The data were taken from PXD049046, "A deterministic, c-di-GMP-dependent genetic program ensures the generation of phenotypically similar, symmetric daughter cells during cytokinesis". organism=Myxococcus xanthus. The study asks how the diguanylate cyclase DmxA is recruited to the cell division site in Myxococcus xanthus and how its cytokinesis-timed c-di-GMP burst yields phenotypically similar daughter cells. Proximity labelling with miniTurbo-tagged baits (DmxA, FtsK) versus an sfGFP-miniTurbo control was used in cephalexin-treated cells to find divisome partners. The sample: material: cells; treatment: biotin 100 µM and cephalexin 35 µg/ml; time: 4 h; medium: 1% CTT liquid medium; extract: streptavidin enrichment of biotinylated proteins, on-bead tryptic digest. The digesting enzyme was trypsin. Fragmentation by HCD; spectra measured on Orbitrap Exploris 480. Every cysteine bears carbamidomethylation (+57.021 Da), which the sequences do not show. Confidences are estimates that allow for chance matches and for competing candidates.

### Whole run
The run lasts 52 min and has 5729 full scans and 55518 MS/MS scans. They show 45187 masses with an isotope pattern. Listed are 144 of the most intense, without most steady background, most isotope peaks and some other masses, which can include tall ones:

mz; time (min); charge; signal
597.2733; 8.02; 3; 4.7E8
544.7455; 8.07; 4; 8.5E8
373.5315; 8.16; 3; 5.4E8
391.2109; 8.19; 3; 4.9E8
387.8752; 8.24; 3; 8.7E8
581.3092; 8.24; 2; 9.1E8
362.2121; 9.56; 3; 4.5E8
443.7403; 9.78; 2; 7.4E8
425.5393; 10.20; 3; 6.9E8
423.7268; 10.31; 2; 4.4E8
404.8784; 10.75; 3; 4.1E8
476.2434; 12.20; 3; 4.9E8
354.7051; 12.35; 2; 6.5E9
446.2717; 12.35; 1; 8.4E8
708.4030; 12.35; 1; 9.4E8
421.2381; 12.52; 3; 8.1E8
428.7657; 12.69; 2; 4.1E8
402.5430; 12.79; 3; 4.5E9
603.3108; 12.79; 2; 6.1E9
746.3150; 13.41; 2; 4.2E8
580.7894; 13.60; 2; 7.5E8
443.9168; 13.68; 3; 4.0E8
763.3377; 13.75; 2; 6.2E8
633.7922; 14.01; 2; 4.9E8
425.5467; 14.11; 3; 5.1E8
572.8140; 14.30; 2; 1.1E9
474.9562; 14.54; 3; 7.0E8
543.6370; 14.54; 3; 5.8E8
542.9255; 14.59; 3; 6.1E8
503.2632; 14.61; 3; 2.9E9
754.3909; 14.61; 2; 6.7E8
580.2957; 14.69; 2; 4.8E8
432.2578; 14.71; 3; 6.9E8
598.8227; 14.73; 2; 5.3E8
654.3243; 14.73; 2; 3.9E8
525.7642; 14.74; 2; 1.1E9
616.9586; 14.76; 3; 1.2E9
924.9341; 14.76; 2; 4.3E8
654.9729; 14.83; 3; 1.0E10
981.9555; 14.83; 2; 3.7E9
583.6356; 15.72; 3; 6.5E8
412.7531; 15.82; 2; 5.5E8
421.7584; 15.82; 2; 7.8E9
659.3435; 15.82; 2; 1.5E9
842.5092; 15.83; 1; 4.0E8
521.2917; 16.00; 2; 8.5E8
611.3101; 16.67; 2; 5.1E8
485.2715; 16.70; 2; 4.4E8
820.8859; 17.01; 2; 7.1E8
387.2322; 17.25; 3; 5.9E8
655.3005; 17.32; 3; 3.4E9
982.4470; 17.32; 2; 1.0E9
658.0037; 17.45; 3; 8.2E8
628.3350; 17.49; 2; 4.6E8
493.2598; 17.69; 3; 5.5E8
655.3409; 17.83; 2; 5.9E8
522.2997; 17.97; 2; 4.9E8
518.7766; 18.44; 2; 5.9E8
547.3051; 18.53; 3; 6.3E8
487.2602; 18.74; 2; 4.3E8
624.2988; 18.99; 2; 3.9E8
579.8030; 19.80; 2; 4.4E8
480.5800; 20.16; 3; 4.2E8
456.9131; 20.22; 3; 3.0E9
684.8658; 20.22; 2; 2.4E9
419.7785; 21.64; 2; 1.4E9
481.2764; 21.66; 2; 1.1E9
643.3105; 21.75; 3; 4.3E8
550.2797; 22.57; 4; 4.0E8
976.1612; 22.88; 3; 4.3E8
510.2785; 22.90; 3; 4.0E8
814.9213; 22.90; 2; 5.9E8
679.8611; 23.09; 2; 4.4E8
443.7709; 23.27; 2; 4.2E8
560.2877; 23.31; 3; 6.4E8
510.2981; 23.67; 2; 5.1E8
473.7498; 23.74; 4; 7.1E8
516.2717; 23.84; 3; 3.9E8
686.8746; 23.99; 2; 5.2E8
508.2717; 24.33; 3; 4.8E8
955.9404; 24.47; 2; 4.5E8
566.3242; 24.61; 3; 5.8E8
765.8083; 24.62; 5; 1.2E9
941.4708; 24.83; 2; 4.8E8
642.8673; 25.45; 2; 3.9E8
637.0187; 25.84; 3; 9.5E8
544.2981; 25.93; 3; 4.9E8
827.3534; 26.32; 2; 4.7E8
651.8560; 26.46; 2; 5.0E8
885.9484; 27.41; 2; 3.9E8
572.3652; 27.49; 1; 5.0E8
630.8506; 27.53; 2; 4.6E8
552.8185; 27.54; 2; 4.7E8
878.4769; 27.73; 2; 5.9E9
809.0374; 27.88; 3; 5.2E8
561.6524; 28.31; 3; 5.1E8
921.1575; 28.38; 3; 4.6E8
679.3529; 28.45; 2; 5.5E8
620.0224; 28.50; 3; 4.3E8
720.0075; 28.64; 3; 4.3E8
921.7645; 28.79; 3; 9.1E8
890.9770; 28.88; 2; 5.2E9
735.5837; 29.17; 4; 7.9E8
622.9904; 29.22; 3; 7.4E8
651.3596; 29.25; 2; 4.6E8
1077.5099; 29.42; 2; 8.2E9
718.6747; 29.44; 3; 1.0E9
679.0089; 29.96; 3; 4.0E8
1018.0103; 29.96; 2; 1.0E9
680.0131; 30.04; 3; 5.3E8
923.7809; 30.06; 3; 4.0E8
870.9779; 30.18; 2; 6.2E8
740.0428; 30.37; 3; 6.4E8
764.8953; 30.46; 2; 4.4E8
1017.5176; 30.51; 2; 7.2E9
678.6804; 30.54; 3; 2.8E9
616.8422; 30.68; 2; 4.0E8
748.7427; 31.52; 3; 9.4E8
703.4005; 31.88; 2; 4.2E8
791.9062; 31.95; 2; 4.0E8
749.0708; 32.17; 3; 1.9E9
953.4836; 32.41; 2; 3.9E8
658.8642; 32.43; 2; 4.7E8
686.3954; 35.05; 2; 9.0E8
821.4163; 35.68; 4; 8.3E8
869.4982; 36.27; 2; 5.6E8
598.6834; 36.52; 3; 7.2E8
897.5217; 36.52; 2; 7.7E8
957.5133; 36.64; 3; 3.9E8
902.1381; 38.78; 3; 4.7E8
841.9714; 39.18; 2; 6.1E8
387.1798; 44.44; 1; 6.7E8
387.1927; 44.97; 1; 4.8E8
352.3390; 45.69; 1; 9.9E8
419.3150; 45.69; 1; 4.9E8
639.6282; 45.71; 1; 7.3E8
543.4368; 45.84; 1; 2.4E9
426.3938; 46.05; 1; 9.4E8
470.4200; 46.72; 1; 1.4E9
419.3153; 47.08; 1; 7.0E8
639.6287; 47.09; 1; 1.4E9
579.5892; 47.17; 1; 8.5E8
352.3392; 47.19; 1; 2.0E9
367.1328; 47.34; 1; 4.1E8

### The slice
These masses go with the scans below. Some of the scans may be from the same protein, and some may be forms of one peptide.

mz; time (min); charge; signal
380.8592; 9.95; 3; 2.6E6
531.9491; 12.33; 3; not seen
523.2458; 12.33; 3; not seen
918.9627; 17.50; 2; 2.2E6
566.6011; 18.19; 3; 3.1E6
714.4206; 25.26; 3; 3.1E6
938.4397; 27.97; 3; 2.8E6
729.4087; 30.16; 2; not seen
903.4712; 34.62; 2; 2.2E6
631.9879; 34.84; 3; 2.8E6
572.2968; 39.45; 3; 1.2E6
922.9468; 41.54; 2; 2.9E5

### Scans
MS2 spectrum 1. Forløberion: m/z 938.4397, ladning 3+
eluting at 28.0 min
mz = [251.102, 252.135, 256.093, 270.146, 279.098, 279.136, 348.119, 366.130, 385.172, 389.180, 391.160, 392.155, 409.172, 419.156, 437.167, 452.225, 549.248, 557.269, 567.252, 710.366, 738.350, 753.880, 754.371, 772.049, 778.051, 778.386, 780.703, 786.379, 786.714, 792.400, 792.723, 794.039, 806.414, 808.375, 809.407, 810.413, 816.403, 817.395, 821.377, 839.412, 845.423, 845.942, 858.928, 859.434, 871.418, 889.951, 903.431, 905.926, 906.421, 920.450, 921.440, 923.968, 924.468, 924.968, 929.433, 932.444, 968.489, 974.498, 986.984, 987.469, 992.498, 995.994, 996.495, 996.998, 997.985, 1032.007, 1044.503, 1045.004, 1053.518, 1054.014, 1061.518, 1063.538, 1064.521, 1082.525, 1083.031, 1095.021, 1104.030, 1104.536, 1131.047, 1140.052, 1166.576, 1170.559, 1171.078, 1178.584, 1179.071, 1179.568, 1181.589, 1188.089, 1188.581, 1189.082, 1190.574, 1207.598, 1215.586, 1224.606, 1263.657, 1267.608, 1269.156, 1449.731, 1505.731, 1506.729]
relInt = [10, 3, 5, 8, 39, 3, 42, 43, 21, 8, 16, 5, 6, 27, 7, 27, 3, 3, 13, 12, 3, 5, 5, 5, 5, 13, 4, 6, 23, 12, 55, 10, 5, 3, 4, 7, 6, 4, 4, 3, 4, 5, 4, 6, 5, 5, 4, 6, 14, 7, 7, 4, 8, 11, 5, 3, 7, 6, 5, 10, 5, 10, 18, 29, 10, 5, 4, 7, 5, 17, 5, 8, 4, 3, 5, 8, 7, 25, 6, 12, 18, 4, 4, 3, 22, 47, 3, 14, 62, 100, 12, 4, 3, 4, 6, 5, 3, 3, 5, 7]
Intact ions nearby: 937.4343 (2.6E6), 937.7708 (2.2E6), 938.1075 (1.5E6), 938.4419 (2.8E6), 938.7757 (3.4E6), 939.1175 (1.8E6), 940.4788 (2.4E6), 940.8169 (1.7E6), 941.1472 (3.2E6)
Suggested sequence: no confident match

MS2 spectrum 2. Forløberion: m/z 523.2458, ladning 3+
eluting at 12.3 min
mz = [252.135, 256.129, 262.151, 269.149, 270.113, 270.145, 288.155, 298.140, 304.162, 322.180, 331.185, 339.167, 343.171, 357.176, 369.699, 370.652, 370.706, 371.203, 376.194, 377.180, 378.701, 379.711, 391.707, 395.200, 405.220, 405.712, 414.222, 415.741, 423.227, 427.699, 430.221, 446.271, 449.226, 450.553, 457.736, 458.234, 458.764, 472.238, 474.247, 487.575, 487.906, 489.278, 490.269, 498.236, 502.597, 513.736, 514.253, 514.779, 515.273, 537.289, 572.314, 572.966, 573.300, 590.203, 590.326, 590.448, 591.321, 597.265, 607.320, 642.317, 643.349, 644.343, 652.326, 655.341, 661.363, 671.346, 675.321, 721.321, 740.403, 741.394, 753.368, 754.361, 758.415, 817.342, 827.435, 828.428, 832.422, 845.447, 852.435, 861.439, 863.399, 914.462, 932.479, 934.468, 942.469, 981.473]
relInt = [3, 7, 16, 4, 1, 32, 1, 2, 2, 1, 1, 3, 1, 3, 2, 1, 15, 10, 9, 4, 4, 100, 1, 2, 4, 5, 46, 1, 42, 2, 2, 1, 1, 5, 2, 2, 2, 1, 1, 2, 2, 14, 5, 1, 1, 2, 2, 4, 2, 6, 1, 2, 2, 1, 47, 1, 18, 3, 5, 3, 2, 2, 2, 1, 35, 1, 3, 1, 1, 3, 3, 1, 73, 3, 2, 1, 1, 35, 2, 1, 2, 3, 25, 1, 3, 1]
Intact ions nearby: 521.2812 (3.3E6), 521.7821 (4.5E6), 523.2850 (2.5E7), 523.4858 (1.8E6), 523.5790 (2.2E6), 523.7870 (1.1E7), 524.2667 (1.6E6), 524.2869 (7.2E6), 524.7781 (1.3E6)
Suggested sequence: MSPAEAEVTDPQHR
ID confidence: very likely, 90%
From: Non-ribosomal peptide synthase/polyketide synthase Ta1 (MXAN_3935, Q1D5F8)
Annotated peaks: 537.289 y4+, 450.553 y12+++, 377.180 y6++, 269.149 y4++, 675.321 y12++, 753.368 y6+, 852.435 y7+, 652.326 y5+, 981.473 y8+
Probably mixed in: LSSPATLNSR, 2+, precursor 523.28. Ions: 262.151 y2+, 288.155 b3+, 376.194 y3+, 489.278 y4+, 590.326 y5+, 661.363 y6+, 758.415 y7+, 845.447 y8+, 932.479 y9+

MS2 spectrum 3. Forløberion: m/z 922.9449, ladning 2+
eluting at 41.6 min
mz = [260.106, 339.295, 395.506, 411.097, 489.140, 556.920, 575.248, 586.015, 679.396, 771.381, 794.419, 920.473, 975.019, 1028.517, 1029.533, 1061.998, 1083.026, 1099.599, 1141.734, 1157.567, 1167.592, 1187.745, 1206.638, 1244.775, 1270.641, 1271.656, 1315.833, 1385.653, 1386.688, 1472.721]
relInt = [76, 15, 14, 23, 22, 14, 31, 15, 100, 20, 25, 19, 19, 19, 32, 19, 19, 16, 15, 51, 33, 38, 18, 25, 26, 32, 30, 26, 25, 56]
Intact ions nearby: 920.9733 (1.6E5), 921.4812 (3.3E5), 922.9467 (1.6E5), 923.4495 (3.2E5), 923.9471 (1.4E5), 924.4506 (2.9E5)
Suggested sequence: MGALSDIESFDPLFFR
ID confidence: near certain, 99%
From: Non-ribosomal peptide synthase/polyketide synthase Ta1 (MXAN_3935, Q1D5F8)
Annotated peaks: 679.396 y5+, 260.106 b3+, 1472.721 y12+, 1157.567 y9+, 575.248 b6+, 1385.653 y11+, 1270.641 y10+, 794.419 y6+, 1028.517 y8+

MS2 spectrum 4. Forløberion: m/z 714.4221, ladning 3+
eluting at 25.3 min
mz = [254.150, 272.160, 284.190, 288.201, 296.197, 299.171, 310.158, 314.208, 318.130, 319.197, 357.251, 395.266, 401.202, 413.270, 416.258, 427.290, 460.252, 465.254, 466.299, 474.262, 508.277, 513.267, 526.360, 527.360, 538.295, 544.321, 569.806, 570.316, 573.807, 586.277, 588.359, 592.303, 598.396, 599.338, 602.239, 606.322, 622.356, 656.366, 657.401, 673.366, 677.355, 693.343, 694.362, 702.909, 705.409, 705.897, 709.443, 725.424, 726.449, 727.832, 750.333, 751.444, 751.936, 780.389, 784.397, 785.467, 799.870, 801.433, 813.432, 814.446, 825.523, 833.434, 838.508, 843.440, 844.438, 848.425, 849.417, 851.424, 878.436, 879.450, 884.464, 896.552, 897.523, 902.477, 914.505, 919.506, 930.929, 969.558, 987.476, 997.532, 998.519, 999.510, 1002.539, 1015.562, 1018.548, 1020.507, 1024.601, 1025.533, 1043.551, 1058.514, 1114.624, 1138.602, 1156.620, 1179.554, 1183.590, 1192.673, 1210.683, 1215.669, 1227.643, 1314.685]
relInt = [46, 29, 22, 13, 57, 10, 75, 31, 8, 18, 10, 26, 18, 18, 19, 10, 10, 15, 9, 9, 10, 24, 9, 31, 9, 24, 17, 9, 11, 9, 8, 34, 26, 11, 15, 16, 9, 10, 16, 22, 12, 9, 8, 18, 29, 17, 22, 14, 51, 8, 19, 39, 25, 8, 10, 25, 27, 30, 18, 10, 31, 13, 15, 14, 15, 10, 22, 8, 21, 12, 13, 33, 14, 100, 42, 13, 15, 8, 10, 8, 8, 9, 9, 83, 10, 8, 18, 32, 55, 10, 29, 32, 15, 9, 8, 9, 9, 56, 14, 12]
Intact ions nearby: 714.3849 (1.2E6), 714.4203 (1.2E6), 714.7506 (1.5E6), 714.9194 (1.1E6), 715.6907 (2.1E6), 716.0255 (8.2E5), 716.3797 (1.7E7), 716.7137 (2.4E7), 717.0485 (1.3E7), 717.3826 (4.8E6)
Suggested sequence: VAPVVSSPPPSVQAVQAPAIVK
ID confidence: very likely, 90%
From: Non-ribosomal peptide synthase/polyketide synthase Ta1 (MXAN_3935, Q1D5F8)
Annotated peaks: 726.449 y7+, 751.444 y15++, 896.552 y9+, 825.523 y8+, 527.360 y5+, 598.396 y6+, 1024.601 y10+, 413.270 y8++, 702.909 y14++, 1018.548 b11+, 622.356 b7-H2O+, 466.299 b5+

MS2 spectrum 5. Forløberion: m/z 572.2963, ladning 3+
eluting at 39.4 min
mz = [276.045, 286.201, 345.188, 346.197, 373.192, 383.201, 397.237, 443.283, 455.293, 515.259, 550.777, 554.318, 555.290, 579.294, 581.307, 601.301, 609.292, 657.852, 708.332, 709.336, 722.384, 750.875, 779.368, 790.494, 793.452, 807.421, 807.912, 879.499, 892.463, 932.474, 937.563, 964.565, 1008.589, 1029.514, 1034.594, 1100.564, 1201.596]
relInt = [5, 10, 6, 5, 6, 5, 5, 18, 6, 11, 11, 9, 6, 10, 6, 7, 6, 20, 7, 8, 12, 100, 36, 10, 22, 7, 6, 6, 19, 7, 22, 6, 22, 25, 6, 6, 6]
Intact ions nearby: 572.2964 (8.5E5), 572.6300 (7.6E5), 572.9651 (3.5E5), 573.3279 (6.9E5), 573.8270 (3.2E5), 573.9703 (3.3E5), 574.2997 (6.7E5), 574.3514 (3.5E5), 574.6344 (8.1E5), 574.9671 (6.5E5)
Suggested sequence: TLGELTAHLAEAFADR
ID confidence: near certain, 99%
From: Non-ribosomal peptide synthase/polyketide synthase Ta1 (MXAN_3935, Q1D5F8)
Annotated peaks: 750.875 y14++, 779.368 y7+, 1029.514 y9+, 657.852 y12++, 892.463 y8+, 515.259 y9++, 550.777 y10++, 579.294 y5+, 601.301 y11++, 708.332 y6+, 807.421 y15++, 1100.564 y10+, 1201.596 y11+

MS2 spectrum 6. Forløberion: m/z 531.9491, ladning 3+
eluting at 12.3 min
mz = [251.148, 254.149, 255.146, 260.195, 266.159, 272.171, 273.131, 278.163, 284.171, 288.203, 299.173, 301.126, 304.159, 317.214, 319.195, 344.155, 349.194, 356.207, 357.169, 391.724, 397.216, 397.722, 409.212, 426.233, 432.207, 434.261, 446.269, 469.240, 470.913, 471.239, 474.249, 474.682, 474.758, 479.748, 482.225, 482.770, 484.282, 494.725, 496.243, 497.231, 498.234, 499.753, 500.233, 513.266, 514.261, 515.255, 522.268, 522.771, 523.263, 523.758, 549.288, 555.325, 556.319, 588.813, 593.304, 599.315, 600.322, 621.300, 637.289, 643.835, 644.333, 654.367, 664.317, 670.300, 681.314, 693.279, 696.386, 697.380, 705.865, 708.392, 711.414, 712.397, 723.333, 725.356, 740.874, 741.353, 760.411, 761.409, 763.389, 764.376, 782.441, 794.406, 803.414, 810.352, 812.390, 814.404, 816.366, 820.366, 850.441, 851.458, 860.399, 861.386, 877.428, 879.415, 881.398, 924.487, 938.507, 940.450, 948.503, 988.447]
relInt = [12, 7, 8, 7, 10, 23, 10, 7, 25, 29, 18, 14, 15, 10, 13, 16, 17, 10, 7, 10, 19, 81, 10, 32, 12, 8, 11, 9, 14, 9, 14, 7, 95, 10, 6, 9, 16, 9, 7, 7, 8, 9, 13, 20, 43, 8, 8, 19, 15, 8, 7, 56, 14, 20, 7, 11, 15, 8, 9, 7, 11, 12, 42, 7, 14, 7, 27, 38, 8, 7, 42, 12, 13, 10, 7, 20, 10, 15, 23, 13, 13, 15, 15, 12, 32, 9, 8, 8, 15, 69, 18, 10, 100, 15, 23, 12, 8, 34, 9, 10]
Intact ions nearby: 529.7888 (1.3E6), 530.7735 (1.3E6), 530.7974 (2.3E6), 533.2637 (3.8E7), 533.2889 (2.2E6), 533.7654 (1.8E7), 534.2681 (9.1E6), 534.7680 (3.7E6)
Suggested sequence: SSIGHTSAAAGVASIHK
ID confidence: very likely, 90%
From: Non-ribosomal peptide synthase/polyketide synthase Ta1 (MXAN_3935, Q1D5F8)
Annotated peaks: 555.325 y5+, 711.414 y7+, 940.450 b11+, 812.390 b9+, 284.171 y2+, 741.353 b8+, 484.282 y4+, 723.333 b8-H2O+, 782.441 y8+, 391.724 y8++, 266.159 y2-H2O+, 356.207 y7++, 278.163 y5++

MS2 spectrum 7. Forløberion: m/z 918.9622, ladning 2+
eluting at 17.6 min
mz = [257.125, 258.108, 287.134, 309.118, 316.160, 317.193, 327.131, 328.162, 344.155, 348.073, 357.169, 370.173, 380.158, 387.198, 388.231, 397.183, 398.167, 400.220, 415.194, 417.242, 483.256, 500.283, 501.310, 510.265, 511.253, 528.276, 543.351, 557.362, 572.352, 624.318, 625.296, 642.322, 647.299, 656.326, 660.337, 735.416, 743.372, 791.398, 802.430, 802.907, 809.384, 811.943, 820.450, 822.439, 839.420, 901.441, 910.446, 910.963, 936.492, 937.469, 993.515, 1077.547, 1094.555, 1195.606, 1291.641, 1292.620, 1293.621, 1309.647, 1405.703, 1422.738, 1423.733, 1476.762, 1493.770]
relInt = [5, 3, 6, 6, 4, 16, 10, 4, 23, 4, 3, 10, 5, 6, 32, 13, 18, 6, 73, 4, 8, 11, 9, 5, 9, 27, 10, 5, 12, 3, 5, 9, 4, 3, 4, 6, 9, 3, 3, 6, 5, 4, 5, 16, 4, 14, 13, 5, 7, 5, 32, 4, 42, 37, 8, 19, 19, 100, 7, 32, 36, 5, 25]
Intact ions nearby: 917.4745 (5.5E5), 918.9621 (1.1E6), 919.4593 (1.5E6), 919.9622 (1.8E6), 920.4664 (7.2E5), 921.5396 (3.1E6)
Suggested sequence: SGAQAINTTGNSYAIAAAR
ID confidence: near certain, 99%
From: Non-ribosomal peptide synthase/polyketide synthase Ta1 (MXAN_3935, Q1D5F8)
Annotated peaks: 1309.647 y13+, 415.194 b5+, 1094.555 y11+, 1195.606 y12+, 1423.733 y14+ isotope, 1422.738 y14+, 388.231 y4+, 993.515 y10+, 528.276 b6+, 1493.770 y15+, 344.155 b4+, 1293.621 y13-NH3+ isotope, 1292.620 y13-NH3+, 398.167 b5-NH3+, 822.439 y8+, 317.193 y3+, 901.441 b10+, 910.446 p-NH3++, 397.183 b5-H2O+, 572.352 y6+, 500.283 a6+, 327.131 b4-NH3+, 511.253 b6-NH3+, 642.322 b7+, 743.372 b8+, 501.310 y5+, 1291.641 y13-H2O+, 1405.703 y14-NH3+, 936.492 y9+, 735.416 y7+, 802.907 y16-NH3++, 387.198 a5+, 400.220 int AINT, 1476.762 y15-NH3+, 625.296 b7-NH3+, 510.265 b6-H2O+, 257.125 int GAQ, 316.160 a4+, 1077.547 y11-NH3+, 328.162 int GAQA, 624.318 b7-H2O+

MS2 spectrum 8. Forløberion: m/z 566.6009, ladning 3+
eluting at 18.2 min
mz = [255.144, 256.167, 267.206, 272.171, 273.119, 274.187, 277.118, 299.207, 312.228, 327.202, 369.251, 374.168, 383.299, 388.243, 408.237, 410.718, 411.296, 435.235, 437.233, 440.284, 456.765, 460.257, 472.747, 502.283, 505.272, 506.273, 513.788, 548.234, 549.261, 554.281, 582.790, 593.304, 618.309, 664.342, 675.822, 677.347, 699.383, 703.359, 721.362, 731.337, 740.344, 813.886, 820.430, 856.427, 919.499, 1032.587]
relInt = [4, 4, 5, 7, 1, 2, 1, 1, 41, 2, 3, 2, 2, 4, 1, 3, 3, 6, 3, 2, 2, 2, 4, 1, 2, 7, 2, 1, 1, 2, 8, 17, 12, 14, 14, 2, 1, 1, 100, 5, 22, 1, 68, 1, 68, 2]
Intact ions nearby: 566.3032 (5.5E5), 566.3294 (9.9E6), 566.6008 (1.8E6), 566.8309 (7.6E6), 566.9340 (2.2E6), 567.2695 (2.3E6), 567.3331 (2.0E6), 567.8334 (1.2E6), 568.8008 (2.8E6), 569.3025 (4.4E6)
Suggested sequence: AFEDAGYAGEALDGRR
ID confidence: near certain, 99%
From: Non-ribosomal peptide synthase/polyketide synthase Ta1 (MXAN_3935, Q1D5F8)
Annotated peaks: 740.344 y14++, 675.822 y13++, 618.309 y12++, 582.790 y11++, 731.337 y14-H2O++, 388.243 y3+, 472.747 y9++, 437.233 y8++, 554.281 y10++, 813.886 y15++, 856.427 y8-NH3+
Probably mixed in: VIVVGASAYPR, 2+, precursor 566.33. Ions: 272.171 y2+, 312.228 b3+, 411.296 b4+, 435.235 y3+, 506.273 y4+, 593.304 y5+, 664.342 y6+, 721.362 y7+, 820.430 y8+, 919.499 y9+, 1032.587 y10+

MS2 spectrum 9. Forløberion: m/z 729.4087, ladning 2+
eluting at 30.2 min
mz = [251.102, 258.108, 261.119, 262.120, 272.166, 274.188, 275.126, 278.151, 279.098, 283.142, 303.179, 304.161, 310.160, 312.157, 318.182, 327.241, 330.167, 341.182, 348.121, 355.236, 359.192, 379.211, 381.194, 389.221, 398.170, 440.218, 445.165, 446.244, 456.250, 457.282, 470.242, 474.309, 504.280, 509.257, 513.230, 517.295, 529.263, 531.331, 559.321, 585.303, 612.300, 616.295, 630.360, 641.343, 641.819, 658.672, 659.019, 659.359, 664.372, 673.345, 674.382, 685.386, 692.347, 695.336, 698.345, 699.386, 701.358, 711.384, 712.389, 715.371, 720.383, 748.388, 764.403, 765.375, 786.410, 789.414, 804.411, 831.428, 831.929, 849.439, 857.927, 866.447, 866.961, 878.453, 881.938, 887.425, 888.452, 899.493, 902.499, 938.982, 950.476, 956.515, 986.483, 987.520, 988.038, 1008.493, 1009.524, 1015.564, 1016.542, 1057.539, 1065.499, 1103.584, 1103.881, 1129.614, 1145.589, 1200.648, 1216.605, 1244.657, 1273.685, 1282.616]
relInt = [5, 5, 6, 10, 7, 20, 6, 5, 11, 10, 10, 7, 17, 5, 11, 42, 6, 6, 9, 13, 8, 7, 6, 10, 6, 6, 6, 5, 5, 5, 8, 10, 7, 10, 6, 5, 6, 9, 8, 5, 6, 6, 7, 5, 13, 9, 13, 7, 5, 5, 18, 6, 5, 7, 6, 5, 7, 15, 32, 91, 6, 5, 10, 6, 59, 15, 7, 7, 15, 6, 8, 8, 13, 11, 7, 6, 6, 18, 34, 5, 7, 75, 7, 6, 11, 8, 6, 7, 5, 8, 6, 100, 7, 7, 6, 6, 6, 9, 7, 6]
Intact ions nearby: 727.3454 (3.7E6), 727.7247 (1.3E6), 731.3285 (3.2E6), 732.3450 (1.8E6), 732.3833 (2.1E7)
Suggested sequence: LAGIFGLAPSVEQR
ID confidence: near certain, 99%
From: Non-ribosomal peptide synthase/polyketide synthase Ta1 (MXAN_3935, Q1D5F8)
Annotated peaks: 1103.584 y10+, 715.371 y6+, 956.515 y9+, 786.410 y7+, 327.241 a4+, 899.493 y8+, 355.236 b4+, 318.182 int GIF, 389.221 int AGIF, 303.179 y2+, 531.331 a6+, 559.321 b6+, 470.242 y9-NH3++, 1273.685 y12+, 698.345 y6-NH3+

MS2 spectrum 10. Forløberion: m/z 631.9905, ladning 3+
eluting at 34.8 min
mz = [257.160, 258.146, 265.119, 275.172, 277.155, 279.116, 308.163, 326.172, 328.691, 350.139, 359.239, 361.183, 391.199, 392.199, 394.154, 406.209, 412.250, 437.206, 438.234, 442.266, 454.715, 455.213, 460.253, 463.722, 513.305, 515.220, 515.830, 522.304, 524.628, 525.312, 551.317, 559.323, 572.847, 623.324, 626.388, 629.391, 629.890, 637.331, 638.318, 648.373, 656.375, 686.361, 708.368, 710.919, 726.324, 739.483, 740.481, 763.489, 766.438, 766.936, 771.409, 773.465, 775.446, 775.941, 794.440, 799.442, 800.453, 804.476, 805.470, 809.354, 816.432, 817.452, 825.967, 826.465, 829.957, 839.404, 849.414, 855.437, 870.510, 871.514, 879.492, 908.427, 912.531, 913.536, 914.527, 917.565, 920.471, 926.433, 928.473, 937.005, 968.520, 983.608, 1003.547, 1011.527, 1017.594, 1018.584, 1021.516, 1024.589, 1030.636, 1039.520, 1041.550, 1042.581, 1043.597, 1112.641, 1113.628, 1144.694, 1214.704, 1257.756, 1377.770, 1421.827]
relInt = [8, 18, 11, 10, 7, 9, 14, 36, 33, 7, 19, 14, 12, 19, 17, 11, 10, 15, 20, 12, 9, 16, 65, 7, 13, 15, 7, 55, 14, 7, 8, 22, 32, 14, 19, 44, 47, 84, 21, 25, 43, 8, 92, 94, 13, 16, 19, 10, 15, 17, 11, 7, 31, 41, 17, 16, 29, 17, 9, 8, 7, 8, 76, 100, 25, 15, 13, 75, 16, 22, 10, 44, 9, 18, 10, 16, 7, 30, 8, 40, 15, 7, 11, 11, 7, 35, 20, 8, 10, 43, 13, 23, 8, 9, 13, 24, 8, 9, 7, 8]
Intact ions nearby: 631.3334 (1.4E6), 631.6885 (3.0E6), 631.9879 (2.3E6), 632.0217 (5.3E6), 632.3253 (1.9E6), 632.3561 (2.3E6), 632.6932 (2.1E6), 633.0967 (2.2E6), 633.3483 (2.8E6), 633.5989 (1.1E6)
Suggested sequence: VYDHPNLSLFADYLAR
ID confidence: near certain, 99%
From: Non-ribosomal peptide synthase/polyketide synthase Ta1 (MXAN_3935, Q1D5F8)
Annotated peaks: 708.368 y6+, 637.331 y5+, 855.437 y7+, 522.304 y4+, 908.427 b8-H2O+, 1039.520 b9+, 926.433 b8+, 1021.516 b9-H2O+, 359.239 y3+, 455.213 b8-NH3++, 515.220 b4+, 968.520 y8+, 839.404 b7+, 726.324 b6+, 1011.527 a9+, 454.715 b8-H2O++, 463.722 b8++
Probably mixed in: LMFMILAPTPK, 2+, precursor 631.36. Ions: 392.199 b3+, 442.266 y4+, 513.305 y5+, 626.388 y6+, 870.510 y8+

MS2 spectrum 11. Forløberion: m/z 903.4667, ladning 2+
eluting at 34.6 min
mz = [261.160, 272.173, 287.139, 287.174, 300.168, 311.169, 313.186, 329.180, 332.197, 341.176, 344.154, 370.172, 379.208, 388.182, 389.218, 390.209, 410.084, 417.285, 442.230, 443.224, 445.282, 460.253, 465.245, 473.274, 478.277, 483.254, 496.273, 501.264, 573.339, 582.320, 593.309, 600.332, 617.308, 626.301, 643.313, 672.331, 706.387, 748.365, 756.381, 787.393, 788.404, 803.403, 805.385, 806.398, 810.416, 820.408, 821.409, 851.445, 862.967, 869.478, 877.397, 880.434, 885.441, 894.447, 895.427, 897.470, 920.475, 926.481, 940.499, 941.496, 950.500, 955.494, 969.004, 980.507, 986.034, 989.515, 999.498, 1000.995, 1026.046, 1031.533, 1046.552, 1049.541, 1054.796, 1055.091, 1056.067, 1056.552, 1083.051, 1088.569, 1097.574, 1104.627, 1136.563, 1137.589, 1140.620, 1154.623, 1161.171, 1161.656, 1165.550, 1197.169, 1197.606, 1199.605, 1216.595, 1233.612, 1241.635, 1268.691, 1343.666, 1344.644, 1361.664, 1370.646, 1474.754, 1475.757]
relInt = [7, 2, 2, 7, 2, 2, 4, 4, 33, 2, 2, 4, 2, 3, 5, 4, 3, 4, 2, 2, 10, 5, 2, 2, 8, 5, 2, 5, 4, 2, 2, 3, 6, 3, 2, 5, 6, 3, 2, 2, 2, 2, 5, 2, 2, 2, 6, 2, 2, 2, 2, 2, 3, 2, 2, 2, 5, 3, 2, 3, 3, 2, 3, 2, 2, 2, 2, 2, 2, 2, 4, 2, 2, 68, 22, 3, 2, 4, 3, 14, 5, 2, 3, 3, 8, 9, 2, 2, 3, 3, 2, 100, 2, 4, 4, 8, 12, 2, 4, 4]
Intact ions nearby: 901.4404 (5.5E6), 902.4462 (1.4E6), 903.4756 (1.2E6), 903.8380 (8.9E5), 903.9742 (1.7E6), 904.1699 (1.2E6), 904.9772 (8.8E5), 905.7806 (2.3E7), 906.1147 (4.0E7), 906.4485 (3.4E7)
Suggested sequence: ALFLQPSEVDLDVGFR
ID confidence: very likely, 90%
From: Non-ribosomal peptide synthase/polyketide synthase Ta1 (MXAN_3935, Q1D5F8)
Annotated peaks: 1233.612 y11+, 332.197 b3+, 1361.664 y12+, 445.282 b4+, 478.277 y4+, 1344.644 y12-NH3+, 261.160 int LF, 617.308 y11++, 821.409 y7+, 706.387 y6+, 1136.563 y10+, 672.331 y12-H2O++, 920.475 y8+, 389.218 int FLQ, 417.285 a4+, 1475.757 y13+ isotope, 1474.754 y13+, 1343.666 y12-H2O+, 573.339 b5+, 1216.595 y11-NH3+, 379.208 y3+, 593.309 y5+, 803.403 y7-H2O+

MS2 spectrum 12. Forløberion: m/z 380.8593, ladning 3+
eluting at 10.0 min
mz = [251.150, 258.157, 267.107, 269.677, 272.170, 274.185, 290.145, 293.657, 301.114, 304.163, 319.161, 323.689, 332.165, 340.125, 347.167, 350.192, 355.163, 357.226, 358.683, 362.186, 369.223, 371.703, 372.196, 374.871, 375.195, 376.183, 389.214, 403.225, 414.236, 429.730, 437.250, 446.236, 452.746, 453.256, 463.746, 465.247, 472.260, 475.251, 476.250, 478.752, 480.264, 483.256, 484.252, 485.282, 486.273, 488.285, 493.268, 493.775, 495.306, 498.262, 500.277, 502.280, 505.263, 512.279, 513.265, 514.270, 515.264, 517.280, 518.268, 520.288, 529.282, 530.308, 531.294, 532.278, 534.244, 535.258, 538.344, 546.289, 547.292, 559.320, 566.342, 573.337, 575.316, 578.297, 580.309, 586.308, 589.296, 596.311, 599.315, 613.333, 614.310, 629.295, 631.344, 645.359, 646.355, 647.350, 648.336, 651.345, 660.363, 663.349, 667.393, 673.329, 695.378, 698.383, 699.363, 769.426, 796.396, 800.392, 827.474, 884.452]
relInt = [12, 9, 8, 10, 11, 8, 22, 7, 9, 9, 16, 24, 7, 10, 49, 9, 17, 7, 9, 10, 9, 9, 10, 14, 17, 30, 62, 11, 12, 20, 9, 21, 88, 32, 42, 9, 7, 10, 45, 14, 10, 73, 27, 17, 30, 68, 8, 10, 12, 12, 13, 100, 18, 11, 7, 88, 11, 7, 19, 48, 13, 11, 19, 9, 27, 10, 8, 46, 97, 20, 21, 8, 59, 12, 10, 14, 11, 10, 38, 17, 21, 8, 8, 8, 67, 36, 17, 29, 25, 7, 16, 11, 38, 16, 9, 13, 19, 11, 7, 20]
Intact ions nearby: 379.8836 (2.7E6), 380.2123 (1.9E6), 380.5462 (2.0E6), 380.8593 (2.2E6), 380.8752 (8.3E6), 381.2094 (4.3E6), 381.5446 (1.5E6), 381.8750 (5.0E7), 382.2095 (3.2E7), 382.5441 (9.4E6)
Suggested sequence: AGQDAVSDHLK
ID confidence: very likely, 90%
From: Non-ribosomal peptide synthase/polyketide synthase Ta1 (MXAN_3935, Q1D5F8)
Annotated peaks: 599.315 y5+, 884.452 y8+, 698.383 y6+, 769.426 y7+, 512.279 y4+, 535.258 y10++, 629.295 b7+
Probably mixed in: KPAADPAVVDR, 3+, precursor 380.21. Ions: 290.145 y2+, 389.214 y3+, 483.256 b5+, 488.285 y4+, 559.320 y5+, 580.309 b6+, 651.345 b7+

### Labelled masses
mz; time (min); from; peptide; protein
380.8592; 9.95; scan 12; AGQDAVSDHLK; Non-ribosomal peptide synthase/polyketide synthase Ta1 (Q1D5F8)
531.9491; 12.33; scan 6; SSIGHTSAAAGVASIHK; Non-ribosomal peptide synthase/polyketide synthase Ta1 (Q1D5F8)
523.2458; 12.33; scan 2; MSPAEAEVTDPQHR; Non-ribosomal peptide synthase/polyketide synthase Ta1 (Q1D5F8)
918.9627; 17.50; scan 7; SGAQAINTTGNSYAIAAAR; Non-ribosomal peptide synthase/polyketide synthase Ta1 (Q1D5F8)
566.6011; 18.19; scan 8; AFEDAGYAGEALDGRR; Non-ribosomal peptide synthase/polyketide synthase Ta1 (Q1D5F8)
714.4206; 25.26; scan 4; VAPVVSSPPPSVQAVQAPAIVK; Non-ribosomal peptide synthase/polyketide synthase Ta1 (Q1D5F8)
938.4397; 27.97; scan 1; unknown; -
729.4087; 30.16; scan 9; LAGIFGLAPSVEQR; Non-ribosomal peptide synthase/polyketide synthase Ta1 (Q1D5F8)
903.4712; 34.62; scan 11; ALFLQPSEVDLDVGFR; Non-ribosomal peptide synthase/polyketide synthase Ta1 (Q1D5F8)
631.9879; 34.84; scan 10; VYDHPNLSLFADYLAR; Non-ribosomal peptide synthase/polyketide synthase Ta1 (Q1D5F8)
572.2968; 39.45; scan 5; TLGELTAHLAEAFADR; Non-ribosomal peptide synthase/polyketide synthase Ta1 (Q1D5F8)
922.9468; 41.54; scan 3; MGALSDIESFDPLFFR; Non-ribosomal peptide synthase/polyketide synthase Ta1 (Q1D5F8)

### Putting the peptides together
- Scans 2, 3, 4, 5, 6, 7, 8, 9, 10, 11 and 12: 11 peptides of Non-ribosomal peptide synthase/polyketide synthase Ta1 (MXAN_3935, Q1D5F8). These scans cover residues 6605-6620, 6642-6663, 6729-6758, 6767-6782, 6801-6819, 7008-7024, 8019-8029, 8083-8112 and 8878-8893 of its 8982 residues.